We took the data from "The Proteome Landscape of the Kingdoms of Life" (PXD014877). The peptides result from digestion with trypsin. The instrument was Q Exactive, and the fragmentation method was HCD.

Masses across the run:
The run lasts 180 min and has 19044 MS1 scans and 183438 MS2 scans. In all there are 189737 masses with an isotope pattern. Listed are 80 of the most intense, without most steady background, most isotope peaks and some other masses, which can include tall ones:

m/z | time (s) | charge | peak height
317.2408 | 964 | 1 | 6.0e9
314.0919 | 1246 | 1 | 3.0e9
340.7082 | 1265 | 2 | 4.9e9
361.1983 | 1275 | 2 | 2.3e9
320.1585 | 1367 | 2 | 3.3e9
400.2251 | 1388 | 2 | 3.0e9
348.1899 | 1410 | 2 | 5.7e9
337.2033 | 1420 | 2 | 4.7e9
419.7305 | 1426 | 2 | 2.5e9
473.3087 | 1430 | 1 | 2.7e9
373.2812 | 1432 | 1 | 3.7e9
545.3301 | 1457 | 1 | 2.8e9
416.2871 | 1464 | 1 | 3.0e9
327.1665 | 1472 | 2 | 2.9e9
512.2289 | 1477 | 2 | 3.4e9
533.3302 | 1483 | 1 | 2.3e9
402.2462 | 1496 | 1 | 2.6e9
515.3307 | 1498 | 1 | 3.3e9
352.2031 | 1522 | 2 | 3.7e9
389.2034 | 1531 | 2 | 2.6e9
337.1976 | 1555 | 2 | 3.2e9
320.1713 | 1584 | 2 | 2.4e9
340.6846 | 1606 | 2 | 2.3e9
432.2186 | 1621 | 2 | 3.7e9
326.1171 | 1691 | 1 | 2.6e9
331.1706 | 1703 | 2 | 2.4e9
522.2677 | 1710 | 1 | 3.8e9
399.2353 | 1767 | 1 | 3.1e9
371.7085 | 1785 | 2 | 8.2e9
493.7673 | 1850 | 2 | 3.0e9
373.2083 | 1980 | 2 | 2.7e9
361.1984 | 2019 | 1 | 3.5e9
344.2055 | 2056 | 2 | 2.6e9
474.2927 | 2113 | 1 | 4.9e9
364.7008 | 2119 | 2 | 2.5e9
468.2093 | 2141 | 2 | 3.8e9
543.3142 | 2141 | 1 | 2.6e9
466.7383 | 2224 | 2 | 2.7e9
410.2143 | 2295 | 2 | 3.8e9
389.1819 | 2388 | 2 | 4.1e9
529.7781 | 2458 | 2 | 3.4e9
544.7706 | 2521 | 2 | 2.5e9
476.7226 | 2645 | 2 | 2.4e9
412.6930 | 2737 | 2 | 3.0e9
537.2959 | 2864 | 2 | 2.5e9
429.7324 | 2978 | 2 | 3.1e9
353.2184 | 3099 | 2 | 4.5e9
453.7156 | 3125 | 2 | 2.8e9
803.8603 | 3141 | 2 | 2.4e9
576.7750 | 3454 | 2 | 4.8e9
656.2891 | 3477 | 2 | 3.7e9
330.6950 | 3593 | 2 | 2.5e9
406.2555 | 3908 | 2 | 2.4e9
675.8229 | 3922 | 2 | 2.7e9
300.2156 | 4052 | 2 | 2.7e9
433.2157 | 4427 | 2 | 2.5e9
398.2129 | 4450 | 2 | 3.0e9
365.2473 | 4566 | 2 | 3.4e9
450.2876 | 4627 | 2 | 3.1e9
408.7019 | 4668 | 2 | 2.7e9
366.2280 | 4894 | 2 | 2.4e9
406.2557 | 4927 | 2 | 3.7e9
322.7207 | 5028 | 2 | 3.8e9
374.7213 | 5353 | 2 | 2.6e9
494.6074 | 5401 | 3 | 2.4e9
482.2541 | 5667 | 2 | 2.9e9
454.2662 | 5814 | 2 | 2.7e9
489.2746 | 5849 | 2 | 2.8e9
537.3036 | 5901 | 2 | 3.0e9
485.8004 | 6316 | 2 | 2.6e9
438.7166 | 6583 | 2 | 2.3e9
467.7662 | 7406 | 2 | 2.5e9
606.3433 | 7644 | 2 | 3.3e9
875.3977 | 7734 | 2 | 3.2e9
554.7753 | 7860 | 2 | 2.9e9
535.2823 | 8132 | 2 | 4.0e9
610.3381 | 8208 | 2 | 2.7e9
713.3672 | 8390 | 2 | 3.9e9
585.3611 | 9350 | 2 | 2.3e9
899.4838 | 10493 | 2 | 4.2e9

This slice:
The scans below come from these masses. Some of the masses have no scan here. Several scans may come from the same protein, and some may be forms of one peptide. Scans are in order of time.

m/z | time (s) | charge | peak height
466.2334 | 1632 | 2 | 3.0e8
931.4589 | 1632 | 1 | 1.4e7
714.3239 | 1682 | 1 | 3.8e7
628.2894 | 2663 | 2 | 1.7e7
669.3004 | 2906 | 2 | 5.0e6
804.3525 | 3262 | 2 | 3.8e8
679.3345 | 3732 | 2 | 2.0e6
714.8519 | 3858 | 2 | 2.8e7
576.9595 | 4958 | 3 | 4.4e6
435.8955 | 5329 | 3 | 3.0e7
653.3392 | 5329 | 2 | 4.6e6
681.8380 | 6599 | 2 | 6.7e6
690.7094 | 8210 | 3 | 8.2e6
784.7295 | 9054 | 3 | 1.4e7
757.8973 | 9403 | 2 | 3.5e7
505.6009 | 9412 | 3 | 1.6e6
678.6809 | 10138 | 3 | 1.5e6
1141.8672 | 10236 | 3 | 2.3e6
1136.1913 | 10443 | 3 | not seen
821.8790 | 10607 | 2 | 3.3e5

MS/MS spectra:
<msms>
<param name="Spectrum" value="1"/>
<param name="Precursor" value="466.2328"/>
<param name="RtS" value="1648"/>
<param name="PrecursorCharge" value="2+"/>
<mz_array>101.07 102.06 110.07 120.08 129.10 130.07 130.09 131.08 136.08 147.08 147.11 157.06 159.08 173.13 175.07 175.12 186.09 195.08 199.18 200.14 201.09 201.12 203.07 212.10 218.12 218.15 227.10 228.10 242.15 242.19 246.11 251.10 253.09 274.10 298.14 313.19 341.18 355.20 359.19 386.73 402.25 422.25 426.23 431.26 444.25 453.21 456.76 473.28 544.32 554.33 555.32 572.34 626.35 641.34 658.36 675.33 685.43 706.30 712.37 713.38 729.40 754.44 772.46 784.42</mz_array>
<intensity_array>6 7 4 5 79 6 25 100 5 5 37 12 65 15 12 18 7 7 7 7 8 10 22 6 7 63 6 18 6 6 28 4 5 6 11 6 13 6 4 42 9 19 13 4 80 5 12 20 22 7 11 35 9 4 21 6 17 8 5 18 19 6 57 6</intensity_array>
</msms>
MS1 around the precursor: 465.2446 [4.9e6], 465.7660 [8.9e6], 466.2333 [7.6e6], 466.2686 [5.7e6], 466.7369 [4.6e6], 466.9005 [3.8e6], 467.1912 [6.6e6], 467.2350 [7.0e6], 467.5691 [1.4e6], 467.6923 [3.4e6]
Ranked matches:
  SDANAANIR: 0.99
Peak annotations: 175.12 (y1) | 402.25 (y3) | 473.28 (y4) | 544.32 (y5) | 658.36 (y6) | 729.40 (y7) | 203.07 (b2) | 274.10 (b3) | 641.34 (y6-NH3) | 712.37 (y7-NH3) | 175.07 (a2) | 246.11 (a3)

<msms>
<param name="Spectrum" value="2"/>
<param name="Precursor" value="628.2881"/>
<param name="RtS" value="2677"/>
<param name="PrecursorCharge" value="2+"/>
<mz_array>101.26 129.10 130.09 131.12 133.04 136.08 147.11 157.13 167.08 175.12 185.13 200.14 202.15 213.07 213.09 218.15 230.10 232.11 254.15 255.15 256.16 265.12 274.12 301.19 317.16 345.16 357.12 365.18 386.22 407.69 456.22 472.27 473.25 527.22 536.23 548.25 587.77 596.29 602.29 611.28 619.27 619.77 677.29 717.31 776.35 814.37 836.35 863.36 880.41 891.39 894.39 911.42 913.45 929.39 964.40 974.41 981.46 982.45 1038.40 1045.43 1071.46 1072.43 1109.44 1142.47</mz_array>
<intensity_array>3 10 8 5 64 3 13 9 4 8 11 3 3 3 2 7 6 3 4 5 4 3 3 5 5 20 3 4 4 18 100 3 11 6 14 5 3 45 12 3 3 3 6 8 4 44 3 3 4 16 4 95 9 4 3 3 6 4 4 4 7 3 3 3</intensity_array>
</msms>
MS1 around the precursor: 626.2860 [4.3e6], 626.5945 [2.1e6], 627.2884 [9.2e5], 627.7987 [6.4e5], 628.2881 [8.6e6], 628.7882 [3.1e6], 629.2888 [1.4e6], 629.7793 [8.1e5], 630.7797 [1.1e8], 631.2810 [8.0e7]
Ranked matches:
  LAC[+57.0215]PPDESPNR: 0.99
Peak annotations: 175.12 (y1) | 386.22 (y3) | 473.25 (y4) | 602.29 (y5) | 717.31 (y6) | 814.37 (y7) | 407.69 (y7 2+) | 911.42 (y8) | 456.22 (y8 2+) | 1071.46 (y9) | 536.23 (y9 2+) | 185.13 (b2) | 345.16 (b3) | 527.22 (y9-H2O 2+) | 157.13 (a2) | 317.16 (a3) | 619.77 (prec-NH3 2+) | 213.09 (internal PD) | 133.04 (imm. C(cam))

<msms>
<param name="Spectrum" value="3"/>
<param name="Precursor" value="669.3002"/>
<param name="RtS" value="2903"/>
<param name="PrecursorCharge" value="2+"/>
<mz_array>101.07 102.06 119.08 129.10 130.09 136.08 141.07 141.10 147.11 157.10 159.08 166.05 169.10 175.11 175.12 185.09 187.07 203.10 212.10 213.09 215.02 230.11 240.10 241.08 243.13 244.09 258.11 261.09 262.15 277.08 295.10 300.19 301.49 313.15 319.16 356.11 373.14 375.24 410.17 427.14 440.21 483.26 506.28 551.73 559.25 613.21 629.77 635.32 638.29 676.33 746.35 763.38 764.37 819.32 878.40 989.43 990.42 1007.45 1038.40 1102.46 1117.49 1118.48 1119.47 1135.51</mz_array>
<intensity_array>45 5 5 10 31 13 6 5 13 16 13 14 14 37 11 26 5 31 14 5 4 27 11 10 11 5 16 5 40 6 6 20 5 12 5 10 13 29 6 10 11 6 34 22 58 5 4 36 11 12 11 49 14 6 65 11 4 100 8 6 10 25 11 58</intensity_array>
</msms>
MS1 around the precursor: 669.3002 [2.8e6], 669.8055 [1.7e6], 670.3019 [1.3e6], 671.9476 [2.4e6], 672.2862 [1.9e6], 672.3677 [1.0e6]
Ranked matches:
  TTQEDQEMLSR: 0.99
Peak annotations: 175.12 (y1) | 262.15 (y2) | 375.24 (y3) | 506.28 (y4) | 635.32 (y5) | 763.38 (y6) | 878.40 (y7) | 1007.45 (y8) | 1135.51 (y9) | 203.10 (b2) | 746.35 (y6-NH3) | 989.43 (y8-H2O) | 990.42 (y8-NH3) | 1117.49 (y9-H2O) | 1118.48 (y9-NH3) | 559.25 (y9-H2O 2+) | 185.09 (b2-H2O) | 313.15 (b3-H2O) | 175.11 (a2) | 212.10 (internal TQ-H2O) | 230.11 (internal TQ) | 240.10 (internal QE-H2O) | 244.09 (internal DQ) | 258.11 (internal QE) | 261.09 (internal EM) | 373.14 (internal QED) | 101.07 (imm. Q) | 102.06 (imm. E)

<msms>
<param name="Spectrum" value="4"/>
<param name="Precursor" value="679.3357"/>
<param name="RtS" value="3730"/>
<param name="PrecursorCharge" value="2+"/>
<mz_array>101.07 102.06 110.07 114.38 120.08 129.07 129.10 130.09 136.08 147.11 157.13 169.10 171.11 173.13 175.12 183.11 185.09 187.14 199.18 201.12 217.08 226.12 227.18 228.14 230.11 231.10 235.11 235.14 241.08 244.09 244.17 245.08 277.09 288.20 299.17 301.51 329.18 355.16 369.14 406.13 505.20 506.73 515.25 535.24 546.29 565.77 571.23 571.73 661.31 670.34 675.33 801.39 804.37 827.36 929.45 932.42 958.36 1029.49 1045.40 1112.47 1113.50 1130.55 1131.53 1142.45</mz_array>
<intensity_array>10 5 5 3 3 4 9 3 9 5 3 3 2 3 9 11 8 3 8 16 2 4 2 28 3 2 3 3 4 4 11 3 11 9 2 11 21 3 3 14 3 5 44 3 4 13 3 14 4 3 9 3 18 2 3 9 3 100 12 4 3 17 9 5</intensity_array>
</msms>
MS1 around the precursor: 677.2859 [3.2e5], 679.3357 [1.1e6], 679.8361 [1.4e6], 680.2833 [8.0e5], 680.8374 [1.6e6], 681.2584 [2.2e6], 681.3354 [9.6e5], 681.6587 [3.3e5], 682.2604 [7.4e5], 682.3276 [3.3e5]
Ranked matches:
  GAVTPQEEEELR: 0.99
Peak annotations: 175.12 (y1) | 288.20 (y2) | 546.29 (y4) | 675.33 (y5) | 804.37 (y6) | 932.42 (y7) | 1029.49 (y8) | 515.25 (y8 2+) | 1130.55 (y9) | 565.77 (y9 2+) | 129.07 (b2) | 228.14 (b3) | 329.18 (b4) | 506.73 (y8-NH3 2+) | 1113.50 (y9-NH3) | 101.07 (a2) | 171.11 (internal AV) | 173.13 (internal VT-CO) | 183.11 (internal VT-H2O) | 201.12 (internal VT) | 226.12 (internal PQ) | 355.16 (internal PQE) | 102.06 (imm. E)

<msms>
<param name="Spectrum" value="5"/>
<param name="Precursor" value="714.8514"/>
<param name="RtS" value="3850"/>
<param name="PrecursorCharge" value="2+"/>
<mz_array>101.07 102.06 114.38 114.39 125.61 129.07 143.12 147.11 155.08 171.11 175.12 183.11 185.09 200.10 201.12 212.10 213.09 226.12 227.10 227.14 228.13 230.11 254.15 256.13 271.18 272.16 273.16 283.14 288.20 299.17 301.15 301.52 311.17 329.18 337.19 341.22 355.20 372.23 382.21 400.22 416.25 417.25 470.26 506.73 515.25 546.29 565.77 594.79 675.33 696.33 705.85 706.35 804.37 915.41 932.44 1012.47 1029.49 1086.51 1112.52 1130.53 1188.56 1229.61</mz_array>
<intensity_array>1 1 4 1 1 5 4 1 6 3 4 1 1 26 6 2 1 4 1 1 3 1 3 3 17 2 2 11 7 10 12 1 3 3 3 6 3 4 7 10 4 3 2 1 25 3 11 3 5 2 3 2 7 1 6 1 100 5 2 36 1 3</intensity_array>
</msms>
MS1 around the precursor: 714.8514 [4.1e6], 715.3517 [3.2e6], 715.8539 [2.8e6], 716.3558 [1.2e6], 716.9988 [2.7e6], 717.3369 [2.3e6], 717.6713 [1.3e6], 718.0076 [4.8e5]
Relative to scan 4, the neutral mass is about 71.03 Da heavier. The peaks in common include scan 4's y4, y5, y6, y7, y8, y8 2+, y9 and y9 2+. Shifted by that mass: scan 4's b2 to 200.10 (b3 here), b3 to 299.17 (b4 here), b4 to 400.22 (b5 here).
Ranked matches:
  AGAVTPQEEEELR: 0.99
Peak annotations: 175.12 (y1) | 288.20 (y2) | 417.25 (y3) | 546.29 (y4) | 675.33 (y5) | 804.37 (y6) | 932.44 (y7) | 1029.49 (y8) | 515.25 (y8 2+) | 1130.53 (y9) | 565.77 (y9 2+) | 1229.61 (y10) | 129.07 (b2) | 200.10 (b3) | 299.17 (b4) | 400.22 (b5) | 1012.47 (b10) | 271.18 (y2-NH3) | 915.41 (y7-NH3) | 506.73 (y8-NH3 2+) | 1112.52 (y9-H2O) | 382.21 (b5-H2O) | 101.07 (a2) | 372.23 (a5) | 705.85 (prec-H2O 2+) | 706.35 (prec-NH3 2+) | 143.12 (internal AV-CO) | 171.11 (internal AV) | 183.11 (internal VT-H2O) | 201.12 (internal VT) | 226.12 (internal PQ) | 228.13 (internal GAV) | 254.15 (internal AVT-H2O) | 272.16 (internal AVT) | 329.18 (internal GAVT) | 102.06 (imm. E)

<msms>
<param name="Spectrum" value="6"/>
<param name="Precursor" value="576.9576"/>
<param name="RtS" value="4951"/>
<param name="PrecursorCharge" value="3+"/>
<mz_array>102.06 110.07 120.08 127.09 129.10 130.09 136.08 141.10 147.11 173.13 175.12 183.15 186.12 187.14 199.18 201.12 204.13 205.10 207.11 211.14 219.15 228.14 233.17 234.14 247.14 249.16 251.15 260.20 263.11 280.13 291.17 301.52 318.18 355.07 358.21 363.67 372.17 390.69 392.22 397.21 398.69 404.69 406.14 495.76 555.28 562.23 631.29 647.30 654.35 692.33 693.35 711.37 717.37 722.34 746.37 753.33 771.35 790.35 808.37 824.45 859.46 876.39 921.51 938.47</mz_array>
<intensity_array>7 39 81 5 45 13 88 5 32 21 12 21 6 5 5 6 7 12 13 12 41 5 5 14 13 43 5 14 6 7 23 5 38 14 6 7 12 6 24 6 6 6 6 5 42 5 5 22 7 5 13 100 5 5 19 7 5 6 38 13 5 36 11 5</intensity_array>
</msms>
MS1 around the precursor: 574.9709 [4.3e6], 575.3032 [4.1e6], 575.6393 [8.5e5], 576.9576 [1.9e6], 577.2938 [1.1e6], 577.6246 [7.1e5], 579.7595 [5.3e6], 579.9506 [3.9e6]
Ranked matches:
  FVEK[+57.0215]C[+57.0215]SPIGVYTSGK: 0.60
  FVE[+57.0215]KC[+57.0215]SPIGVYTSGK: 0.05
  [+57.0215]-FVEKC[+57.0215]SPIGVYTSGK: 0.05
Peak annotations (best match): 147.11 (y1) | 204.13 (y2) | 291.17 (y3) | 392.22 (y4) | 555.28 (y5) | 654.35 (y6) | 711.37 (y7) | 824.45 (y8) | 921.51 (y9) | 247.14 (b2) | 808.37 (b6) | 404.69 (b6 2+) | 129.10 (y1-H2O) | 130.09 (y1-NH3) | 186.12 (y2-H2O) | 693.35 (y7-H2O) | 495.76 (y10-H2O 2+) | 790.35 (b6-H2O) | 219.15 (a2) | 183.15 (internal PI-CO) | 211.14 (internal PI) | 562.23 (internal EK[+57.0215]C[+57.0215]S) | 102.06 (imm. E) | 120.08 (imm. F) | 136.08 (imm. Y)

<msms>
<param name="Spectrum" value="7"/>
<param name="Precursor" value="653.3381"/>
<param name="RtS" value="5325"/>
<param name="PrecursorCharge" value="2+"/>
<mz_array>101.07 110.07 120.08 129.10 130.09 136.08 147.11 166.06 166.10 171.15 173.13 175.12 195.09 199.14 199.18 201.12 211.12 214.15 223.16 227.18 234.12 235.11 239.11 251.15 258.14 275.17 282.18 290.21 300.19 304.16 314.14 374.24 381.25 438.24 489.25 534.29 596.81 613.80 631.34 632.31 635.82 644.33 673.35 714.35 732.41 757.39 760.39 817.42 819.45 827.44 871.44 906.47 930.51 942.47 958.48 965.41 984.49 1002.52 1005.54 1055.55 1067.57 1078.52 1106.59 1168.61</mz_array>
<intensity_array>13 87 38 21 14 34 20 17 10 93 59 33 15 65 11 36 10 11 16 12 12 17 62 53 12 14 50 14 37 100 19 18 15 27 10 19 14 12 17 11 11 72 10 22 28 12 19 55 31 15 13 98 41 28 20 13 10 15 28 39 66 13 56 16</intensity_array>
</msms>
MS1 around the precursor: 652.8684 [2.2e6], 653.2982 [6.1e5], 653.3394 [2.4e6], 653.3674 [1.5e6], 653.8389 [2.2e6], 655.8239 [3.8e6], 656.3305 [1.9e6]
Ranked matches:
  HTHLWLVDER: 0.99
Peak annotations: 175.12 (y1) | 304.16 (y2) | 631.34 (y5) | 817.42 (y6) | 930.51 (y7) | 1067.57 (y8) | 534.29 (y8 2+) | 1168.61 (y9) | 239.11 (b2) | 489.25 (b4) | 1002.52 (b8) | 211.12 (a2) | 644.33 (prec-H2O 2+) | 110.07 (imm. H)
Likely co-fragmented peptide: VVTVSSGGMLVQK, charge 2, m/z 652.87; its peaks: 147.11 (y1) | 199.14 (b2) | 275.17 (y2) | 300.19 (b3) | 374.24 (y3) | 732.41 (y7) | 819.45 (y8) | 906.47 (y9) | 1005.54 (y10) | 1106.59 (y11)

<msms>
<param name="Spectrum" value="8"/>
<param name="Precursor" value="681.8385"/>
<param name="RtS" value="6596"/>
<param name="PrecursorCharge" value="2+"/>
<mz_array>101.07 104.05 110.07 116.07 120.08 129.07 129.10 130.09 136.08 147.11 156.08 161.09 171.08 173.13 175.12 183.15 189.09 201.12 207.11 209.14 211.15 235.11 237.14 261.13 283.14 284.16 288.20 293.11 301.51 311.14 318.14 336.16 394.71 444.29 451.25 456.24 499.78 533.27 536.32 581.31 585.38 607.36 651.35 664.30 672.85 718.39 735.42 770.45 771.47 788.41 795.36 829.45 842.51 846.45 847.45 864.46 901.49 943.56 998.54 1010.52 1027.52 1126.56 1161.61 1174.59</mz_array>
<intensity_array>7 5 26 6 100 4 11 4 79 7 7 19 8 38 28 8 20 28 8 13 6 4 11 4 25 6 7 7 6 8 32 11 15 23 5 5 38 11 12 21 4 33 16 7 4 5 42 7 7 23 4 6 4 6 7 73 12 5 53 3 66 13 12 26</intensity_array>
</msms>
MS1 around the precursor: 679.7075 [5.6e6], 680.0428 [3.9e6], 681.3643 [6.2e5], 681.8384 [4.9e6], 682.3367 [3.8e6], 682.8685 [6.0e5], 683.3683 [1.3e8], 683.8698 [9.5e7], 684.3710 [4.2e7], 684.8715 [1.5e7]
Ranked matches:
  TSFYEQYGVIR: 0.99
Peak annotations: 175.12 (y1) | 288.20 (y2) | 444.29 (y4) | 607.36 (y5) | 735.42 (y6) | 864.46 (y7) | 1027.52 (y8) | 1174.59 (y9) | 189.09 (b2) | 336.16 (b3) | 718.39 (y6-NH3) | 846.45 (y7-H2O) | 171.08 (b2-H2O) | 318.14 (b3-H2O) | 161.09 (a2) | 207.11 (internal SF-CO) | 235.11 (internal SF) | 283.14 (internal FY-CO) | 293.11 (internal YE) | 311.14 (internal FY) | 101.07 (imm. Q) | 120.08 (imm. F) | 136.08 (imm. Y)

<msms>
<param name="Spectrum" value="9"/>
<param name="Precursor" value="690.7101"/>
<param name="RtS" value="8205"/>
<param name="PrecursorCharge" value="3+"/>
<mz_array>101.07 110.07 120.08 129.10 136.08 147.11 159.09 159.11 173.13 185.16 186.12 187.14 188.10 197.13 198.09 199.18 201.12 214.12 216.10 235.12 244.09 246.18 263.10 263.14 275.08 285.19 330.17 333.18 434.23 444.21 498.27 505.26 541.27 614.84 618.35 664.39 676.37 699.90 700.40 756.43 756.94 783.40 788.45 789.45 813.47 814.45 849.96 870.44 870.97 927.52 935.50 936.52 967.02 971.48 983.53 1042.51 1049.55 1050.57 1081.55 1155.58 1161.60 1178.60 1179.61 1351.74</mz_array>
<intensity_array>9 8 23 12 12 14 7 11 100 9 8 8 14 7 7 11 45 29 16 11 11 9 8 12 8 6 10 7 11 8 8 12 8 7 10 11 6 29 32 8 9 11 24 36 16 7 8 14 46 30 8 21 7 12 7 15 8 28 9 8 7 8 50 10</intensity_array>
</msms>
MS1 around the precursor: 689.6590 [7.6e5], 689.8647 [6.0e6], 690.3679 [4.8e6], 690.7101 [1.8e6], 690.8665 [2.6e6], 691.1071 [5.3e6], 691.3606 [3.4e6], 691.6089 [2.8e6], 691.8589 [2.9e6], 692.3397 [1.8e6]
Ranked matches:
  NTIN[+0.9840]NIAVRPGLEGYALPR isolated at M+1: 0.80
Peak annotations: 614.84 (y11 2+) | 664.39 (y12 2+) | 699.90 (y13 2+) | 756.43 (y14 2+) | 813.47 (y15 2+) | 870.97 (y16 2+) | 927.52 (y17 2+) | 216.10 (b2) | 444.21 (b4) | 198.09 (b2-H2O) | 188.10 (a2) | 330.17 (internal TIN[+0.9840]) | 136.08 (imm. Y) | 700.40 (y13 2+ isotope) | 756.94 (y14 2+ isotope)

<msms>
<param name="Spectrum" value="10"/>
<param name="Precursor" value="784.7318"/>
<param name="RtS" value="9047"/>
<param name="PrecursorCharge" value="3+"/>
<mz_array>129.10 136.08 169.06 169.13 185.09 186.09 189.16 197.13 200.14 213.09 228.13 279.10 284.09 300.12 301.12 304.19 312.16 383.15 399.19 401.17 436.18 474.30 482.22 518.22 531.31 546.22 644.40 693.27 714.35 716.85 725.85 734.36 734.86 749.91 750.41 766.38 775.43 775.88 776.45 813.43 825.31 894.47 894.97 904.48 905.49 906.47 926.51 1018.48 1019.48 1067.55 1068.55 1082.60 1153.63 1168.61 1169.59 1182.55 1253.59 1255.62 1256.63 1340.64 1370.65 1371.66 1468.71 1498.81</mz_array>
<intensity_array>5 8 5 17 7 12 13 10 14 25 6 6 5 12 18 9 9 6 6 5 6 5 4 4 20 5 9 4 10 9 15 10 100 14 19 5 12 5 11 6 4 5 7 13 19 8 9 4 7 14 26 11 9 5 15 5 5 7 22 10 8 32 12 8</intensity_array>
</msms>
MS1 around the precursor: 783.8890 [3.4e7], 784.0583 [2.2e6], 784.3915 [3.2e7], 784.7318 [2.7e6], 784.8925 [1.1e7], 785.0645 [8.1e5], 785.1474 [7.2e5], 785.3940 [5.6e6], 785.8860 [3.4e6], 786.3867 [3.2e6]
Ranked matches:
  GQDYVSTTPTFAGVLVHSDSLR isolated at M+2: 0.90
Peak annotations: 714.35 (y6) | 813.43 (y7) | 926.51 (y8) | 1082.60 (y10) | 1153.63 (y11) | 1498.81 (y14) | 749.91 (y14 2+) | 894.47 (y17 2+) | 186.09 (b2) | 301.12 (b3) | 169.06 (b2-NH3) | 284.09 (b3-NH3) | 546.22 (b5-NH3) | 136.08 (imm. Y) | 750.41 (y14 2+ isotope) | 894.97 (y17 2+ isotope)

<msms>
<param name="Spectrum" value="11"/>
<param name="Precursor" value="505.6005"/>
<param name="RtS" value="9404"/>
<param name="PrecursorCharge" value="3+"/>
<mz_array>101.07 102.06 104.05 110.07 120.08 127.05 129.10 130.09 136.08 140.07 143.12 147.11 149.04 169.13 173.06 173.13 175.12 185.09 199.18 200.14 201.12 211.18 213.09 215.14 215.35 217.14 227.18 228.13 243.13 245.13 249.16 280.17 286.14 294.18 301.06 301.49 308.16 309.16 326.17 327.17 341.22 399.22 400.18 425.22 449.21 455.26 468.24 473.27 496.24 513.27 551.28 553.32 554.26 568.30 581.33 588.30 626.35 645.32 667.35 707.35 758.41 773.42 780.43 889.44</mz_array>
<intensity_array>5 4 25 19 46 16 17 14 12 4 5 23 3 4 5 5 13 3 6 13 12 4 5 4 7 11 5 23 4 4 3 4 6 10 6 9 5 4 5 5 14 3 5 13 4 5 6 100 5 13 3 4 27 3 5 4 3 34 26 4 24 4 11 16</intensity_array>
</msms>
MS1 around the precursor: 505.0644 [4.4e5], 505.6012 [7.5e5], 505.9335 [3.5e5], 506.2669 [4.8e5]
Ranked matches:
  GDINLLMLGDPGTAK: 0.99
Peak annotations: 147.11 (y1) | 473.27 (y5) | 588.30 (y6) | 645.32 (y7) | 758.41 (y8) | 889.44 (y9) | 173.06 (b2) | 286.14 (b3) | 400.18 (b4) | 513.27 (b5) | 626.35 (b6) | 129.10 (y1-H2O) | 130.09 (y1-NH3) | 200.14 (y2-H2O) | 201.12 (y2-NH3) | 455.26 (y5-H2O) | 228.13 (y5-H2O 2+) | 496.24 (b5-NH3) | 185.09 (internal DP-CO) | 199.18 (internal LL-CO) | 213.09 (internal DP) | 217.14 (internal LM-CO) | 227.18 (internal LL) | 245.13 (internal LM) | 327.17 (internal PGTA) | 341.22 (internal INL) | 104.05 (imm. M)

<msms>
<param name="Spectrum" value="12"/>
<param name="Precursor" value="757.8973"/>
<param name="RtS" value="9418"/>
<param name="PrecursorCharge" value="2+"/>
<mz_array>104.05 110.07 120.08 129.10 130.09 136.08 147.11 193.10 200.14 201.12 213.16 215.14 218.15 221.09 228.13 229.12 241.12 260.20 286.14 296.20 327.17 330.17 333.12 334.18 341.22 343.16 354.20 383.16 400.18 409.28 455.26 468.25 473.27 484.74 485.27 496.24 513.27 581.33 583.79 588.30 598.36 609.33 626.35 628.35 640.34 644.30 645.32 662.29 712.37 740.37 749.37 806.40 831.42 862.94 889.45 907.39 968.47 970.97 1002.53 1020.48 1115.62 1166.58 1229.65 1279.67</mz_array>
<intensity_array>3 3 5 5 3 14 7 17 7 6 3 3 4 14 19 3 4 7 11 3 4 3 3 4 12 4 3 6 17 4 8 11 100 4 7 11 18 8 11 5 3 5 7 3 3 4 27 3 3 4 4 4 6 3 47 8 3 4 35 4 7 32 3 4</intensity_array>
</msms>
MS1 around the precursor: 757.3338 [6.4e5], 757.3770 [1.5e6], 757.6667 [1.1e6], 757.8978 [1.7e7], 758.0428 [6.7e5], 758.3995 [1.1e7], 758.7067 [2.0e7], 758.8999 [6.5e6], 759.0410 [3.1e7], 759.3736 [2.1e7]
Same neutral mass as scan 11, at another charge and at about the same time. The peaks in common include that scan's b4, b5, b6, y1, y5, y6, y7 and y9.
Ranked matches:
  GDINLLMLGDPGTAK: 0.99
Peak annotations: 147.11 (y1) | 218.15 (y2) | 473.27 (y5) | 588.30 (y6) | 645.32 (y7) | 889.45 (y9) | 1002.53 (y10) | 1115.62 (y11) | 1229.65 (y12) | 286.14 (b3) | 400.18 (b4) | 513.27 (b5) | 626.35 (b6) | 129.10 (y1-H2O) | 130.09 (y1-NH3) | 200.14 (y2-H2O) | 201.12 (y2-NH3) | 455.26 (y5-H2O) | 383.16 (b4-NH3) | 496.24 (b5-NH3) | 609.33 (b6-NH3) | 740.37 (b7-NH3) | 485.27 (a5) | 598.36 (a6) | 228.13 (internal IN) | 229.12 (internal DI) | 327.17 (internal PGTA) | 341.22 (internal INL) | 343.16 (internal DIN) | 104.05 (imm. M)

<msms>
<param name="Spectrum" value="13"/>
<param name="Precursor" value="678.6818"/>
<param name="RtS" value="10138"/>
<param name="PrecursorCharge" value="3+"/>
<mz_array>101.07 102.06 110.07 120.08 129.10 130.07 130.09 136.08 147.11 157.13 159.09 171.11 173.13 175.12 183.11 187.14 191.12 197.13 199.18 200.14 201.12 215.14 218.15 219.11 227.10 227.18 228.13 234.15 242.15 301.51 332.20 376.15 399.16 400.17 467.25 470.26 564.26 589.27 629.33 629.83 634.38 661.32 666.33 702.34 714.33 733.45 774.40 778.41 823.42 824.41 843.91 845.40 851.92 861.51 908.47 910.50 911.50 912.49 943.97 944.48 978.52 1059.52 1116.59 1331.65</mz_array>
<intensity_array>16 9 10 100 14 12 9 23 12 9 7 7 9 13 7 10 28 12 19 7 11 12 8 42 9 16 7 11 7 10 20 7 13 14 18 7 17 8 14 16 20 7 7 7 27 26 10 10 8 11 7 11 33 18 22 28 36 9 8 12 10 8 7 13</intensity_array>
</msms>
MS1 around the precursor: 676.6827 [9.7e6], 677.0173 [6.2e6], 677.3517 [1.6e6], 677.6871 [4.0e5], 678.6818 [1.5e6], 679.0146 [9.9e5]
Ranked matches:
  FAIGSQVSEHSIVQ[+0.9840]DFIR: 0.85
Peak annotations: 175.12 (y1) | 778.41 (y6) | 978.52 (y8) | 1331.65 (y11) | 666.33 (y11 2+) | 823.42 (y14 2+) | 851.92 (y15 2+) | 908.47 (y16 2+) | 943.97 (y17 2+) | 219.11 (b2) | 332.20 (b3) | 661.32 (y5-H2O) | 191.12 (a2) | 242.15 (internal AIG) | 101.07 (imm. Q) | 102.06 (imm. E) | 110.07 (imm. H) | 120.08 (imm. F) | 944.48 (y17 2+ isotope)

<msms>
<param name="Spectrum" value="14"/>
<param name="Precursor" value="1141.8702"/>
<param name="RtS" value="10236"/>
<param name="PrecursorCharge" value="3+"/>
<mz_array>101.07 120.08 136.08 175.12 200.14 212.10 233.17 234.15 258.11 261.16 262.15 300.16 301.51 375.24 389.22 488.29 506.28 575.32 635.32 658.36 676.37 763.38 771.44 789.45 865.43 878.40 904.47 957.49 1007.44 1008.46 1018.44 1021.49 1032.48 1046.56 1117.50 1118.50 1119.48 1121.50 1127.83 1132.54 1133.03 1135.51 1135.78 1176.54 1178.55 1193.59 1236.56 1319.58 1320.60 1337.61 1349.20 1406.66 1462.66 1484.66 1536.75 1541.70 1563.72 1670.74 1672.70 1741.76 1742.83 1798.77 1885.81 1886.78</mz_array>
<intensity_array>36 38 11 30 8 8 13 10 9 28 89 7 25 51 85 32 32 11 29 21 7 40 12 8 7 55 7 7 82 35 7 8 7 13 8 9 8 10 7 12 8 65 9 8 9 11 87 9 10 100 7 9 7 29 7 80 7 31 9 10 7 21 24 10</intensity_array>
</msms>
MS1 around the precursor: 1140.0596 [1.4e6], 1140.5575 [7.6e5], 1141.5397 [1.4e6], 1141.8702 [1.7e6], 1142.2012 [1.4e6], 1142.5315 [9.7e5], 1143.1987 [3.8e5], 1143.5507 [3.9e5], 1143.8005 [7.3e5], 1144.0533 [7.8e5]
Ranked matches:
  LFQVSTLDAAM[+15.9949]SGSLSGAEGFTTQEDQEMLSR isolated at M+1: 0.90
Peak annotations: 175.12 (y1) | 262.15 (y2) | 375.24 (y3) | 506.28 (y4) | 635.32 (y5) | 763.38 (y6) | 878.40 (y7) | 1007.44 (y8) | 1135.51 (y9) | 1236.56 (y10) | 1337.61 (y11) | 1484.66 (y12) | 1541.70 (y13) | 1670.74 (y14) | 1741.76 (y15) | 1798.77 (y16) | 1885.81 (y17) | 261.16 (b2) | 389.22 (b3) | 488.29 (b4) | 575.32 (b5) | 676.37 (b6) | 789.45 (b7) | 904.47 (b8) | 1046.56 (b10) | 1193.59 (b11) | 1117.50 (y9-H2O) | 1118.50 (y9-NH3) | 1319.58 (y11-H2O) | 658.36 (b6-H2O) | 771.44 (b7-H2O) | 957.49 (b9-H2O) | 1176.54 (b11-NH3) | 1320.60 (b13-NH3) | 1406.66 (b14-H2O) | 233.17 (a2) | 258.11 (internal QE) | 300.16 (internal LDA) | 101.07 (imm. Q) | 120.08 (imm. F)

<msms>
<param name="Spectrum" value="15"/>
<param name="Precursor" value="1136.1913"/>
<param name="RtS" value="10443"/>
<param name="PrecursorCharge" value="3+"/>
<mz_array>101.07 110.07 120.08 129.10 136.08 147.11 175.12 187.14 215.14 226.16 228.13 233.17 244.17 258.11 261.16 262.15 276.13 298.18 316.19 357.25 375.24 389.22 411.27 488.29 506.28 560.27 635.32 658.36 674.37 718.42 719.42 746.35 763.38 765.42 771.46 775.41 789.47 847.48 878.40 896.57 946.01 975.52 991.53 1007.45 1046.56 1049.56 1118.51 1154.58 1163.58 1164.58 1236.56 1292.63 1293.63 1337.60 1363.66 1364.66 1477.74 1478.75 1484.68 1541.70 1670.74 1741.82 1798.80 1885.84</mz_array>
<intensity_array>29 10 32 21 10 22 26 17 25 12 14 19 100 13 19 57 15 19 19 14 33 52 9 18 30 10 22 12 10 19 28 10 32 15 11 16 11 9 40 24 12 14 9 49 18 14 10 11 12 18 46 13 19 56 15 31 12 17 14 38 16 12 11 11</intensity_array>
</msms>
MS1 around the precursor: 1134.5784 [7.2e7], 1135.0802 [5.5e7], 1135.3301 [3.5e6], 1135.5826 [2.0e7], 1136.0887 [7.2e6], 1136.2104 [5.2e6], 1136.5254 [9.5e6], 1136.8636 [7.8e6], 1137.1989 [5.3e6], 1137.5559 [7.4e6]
Relative to scan 3, the neutral mass is about 2068.97 Da heavier. The peaks in common include that scan's y1, y2, y3, y4, y5, y6, y7 and y8.
Ranked matches:
  LFQVSTLDAAMSGSLSGAEGFTTQEDQEMLSR: 0.90
Peak annotations: 175.12 (y1) | 262.15 (y2) | 375.24 (y3) | 506.28 (y4) | 635.32 (y5) | 763.38 (y6) | 878.40 (y7) | 1007.45 (y8) | 1236.56 (y10) | 1337.60 (y11) | 1484.68 (y12) | 1541.70 (y13) | 1670.74 (y14) | 1798.80 (y16) | 1885.84 (y17) | 261.16 (b2) | 389.22 (b3) | 488.29 (b4) | 789.47 (b7) | 975.52 (b9) | 1046.56 (b10) | 746.35 (y6-NH3) | 658.36 (b6-H2O) | 233.17 (a2) | 187.14 (internal TL-CO) | 215.14 (internal TL) | 228.13 (internal QV) | 258.11 (internal QE) | 276.13 (internal FQ) | 101.07 (imm. Q) | 120.08 (imm. F)

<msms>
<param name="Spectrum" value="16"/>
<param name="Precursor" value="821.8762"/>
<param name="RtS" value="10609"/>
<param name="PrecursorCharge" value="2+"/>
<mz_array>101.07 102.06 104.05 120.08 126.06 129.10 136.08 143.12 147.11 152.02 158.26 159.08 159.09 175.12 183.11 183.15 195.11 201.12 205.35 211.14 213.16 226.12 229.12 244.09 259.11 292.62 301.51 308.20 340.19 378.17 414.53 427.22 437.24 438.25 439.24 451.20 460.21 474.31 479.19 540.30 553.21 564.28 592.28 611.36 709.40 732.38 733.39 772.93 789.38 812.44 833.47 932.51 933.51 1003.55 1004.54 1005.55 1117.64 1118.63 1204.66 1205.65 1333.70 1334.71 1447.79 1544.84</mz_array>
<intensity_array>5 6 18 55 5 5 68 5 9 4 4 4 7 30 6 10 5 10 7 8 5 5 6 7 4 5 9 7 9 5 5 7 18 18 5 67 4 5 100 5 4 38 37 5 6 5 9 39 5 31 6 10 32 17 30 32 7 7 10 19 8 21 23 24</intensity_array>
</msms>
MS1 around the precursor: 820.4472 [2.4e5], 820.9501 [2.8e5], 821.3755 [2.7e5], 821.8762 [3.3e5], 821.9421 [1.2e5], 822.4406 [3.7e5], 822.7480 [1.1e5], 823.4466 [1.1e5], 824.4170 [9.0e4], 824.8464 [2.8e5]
Ranked matches: unassigned

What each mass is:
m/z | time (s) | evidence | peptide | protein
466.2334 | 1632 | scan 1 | SDANAANIR | MCM5
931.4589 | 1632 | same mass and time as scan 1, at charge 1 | SDANAANIR | MCM5
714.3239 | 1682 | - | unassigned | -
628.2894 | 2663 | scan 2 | LAC[+57.0215]PPDESPNR | H6PD
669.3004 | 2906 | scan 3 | TTQEDQEMLSR | MCM5
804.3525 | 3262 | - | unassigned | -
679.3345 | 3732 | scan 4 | GAVTPQEEEELR | MCM5
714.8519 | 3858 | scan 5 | AGAVTPQEEEELR | MCM5
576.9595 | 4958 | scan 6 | FVEK[+57.0215]C[+57.0215]SPIGVYTSGK (uncertain) | MCM5, if the peptide is right
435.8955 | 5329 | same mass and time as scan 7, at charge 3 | HTHLWLVDER | H6PD
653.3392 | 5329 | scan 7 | HTHLWLVDER | H6PD
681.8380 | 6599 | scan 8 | TSFYEQYGVIR | H6PD
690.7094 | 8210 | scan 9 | NTIN[+0.9840]NIAVRPGLEGYALPR isolated at M+1 (uncertain) | MCM5, if the peptide is right
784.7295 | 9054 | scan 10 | GQDYVSTTPTFAGVLVHSDSLR isolated at M+2 | H6PD
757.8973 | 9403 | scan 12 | GDINLLMLGDPGTAK | MCM5
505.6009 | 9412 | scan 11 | GDINLLMLGDPGTAK | MCM5
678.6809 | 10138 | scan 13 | FAIGSQVSEHSIVQ[+0.9840]DFIR | MCM5
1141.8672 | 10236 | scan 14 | LFQVSTLDAAM[+15.9949]SGSLSGAEGFTTQEDQEMLSR isolated at M+1 | MCM5
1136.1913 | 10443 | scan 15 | LFQVSTLDAAMSGSLSGAEGFTTQEDQEMLSR | MCM5
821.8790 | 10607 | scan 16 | unassigned | -

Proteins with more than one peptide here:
- Scans 1, 3, 4, 5, 11, 12, 13, 14 and 15: 7 peptides of DNA replication licensing factor MCM5 (MCM5, Q5ZKL0). These scans cover residues 130-138, 311-323, 373-387, 643-674 and 683-700 of its 734 residues. Scans 6 and 9 may belong here too.
- Scans 2, 7, 8 and 10: 4 peptides of GDH/6PGL endoplasmic bifunctional protein (H6PD, A0A8V0Z832). These scans cover residues 84-94, 251-261, 327-348 and 612-621 of its 790 residues.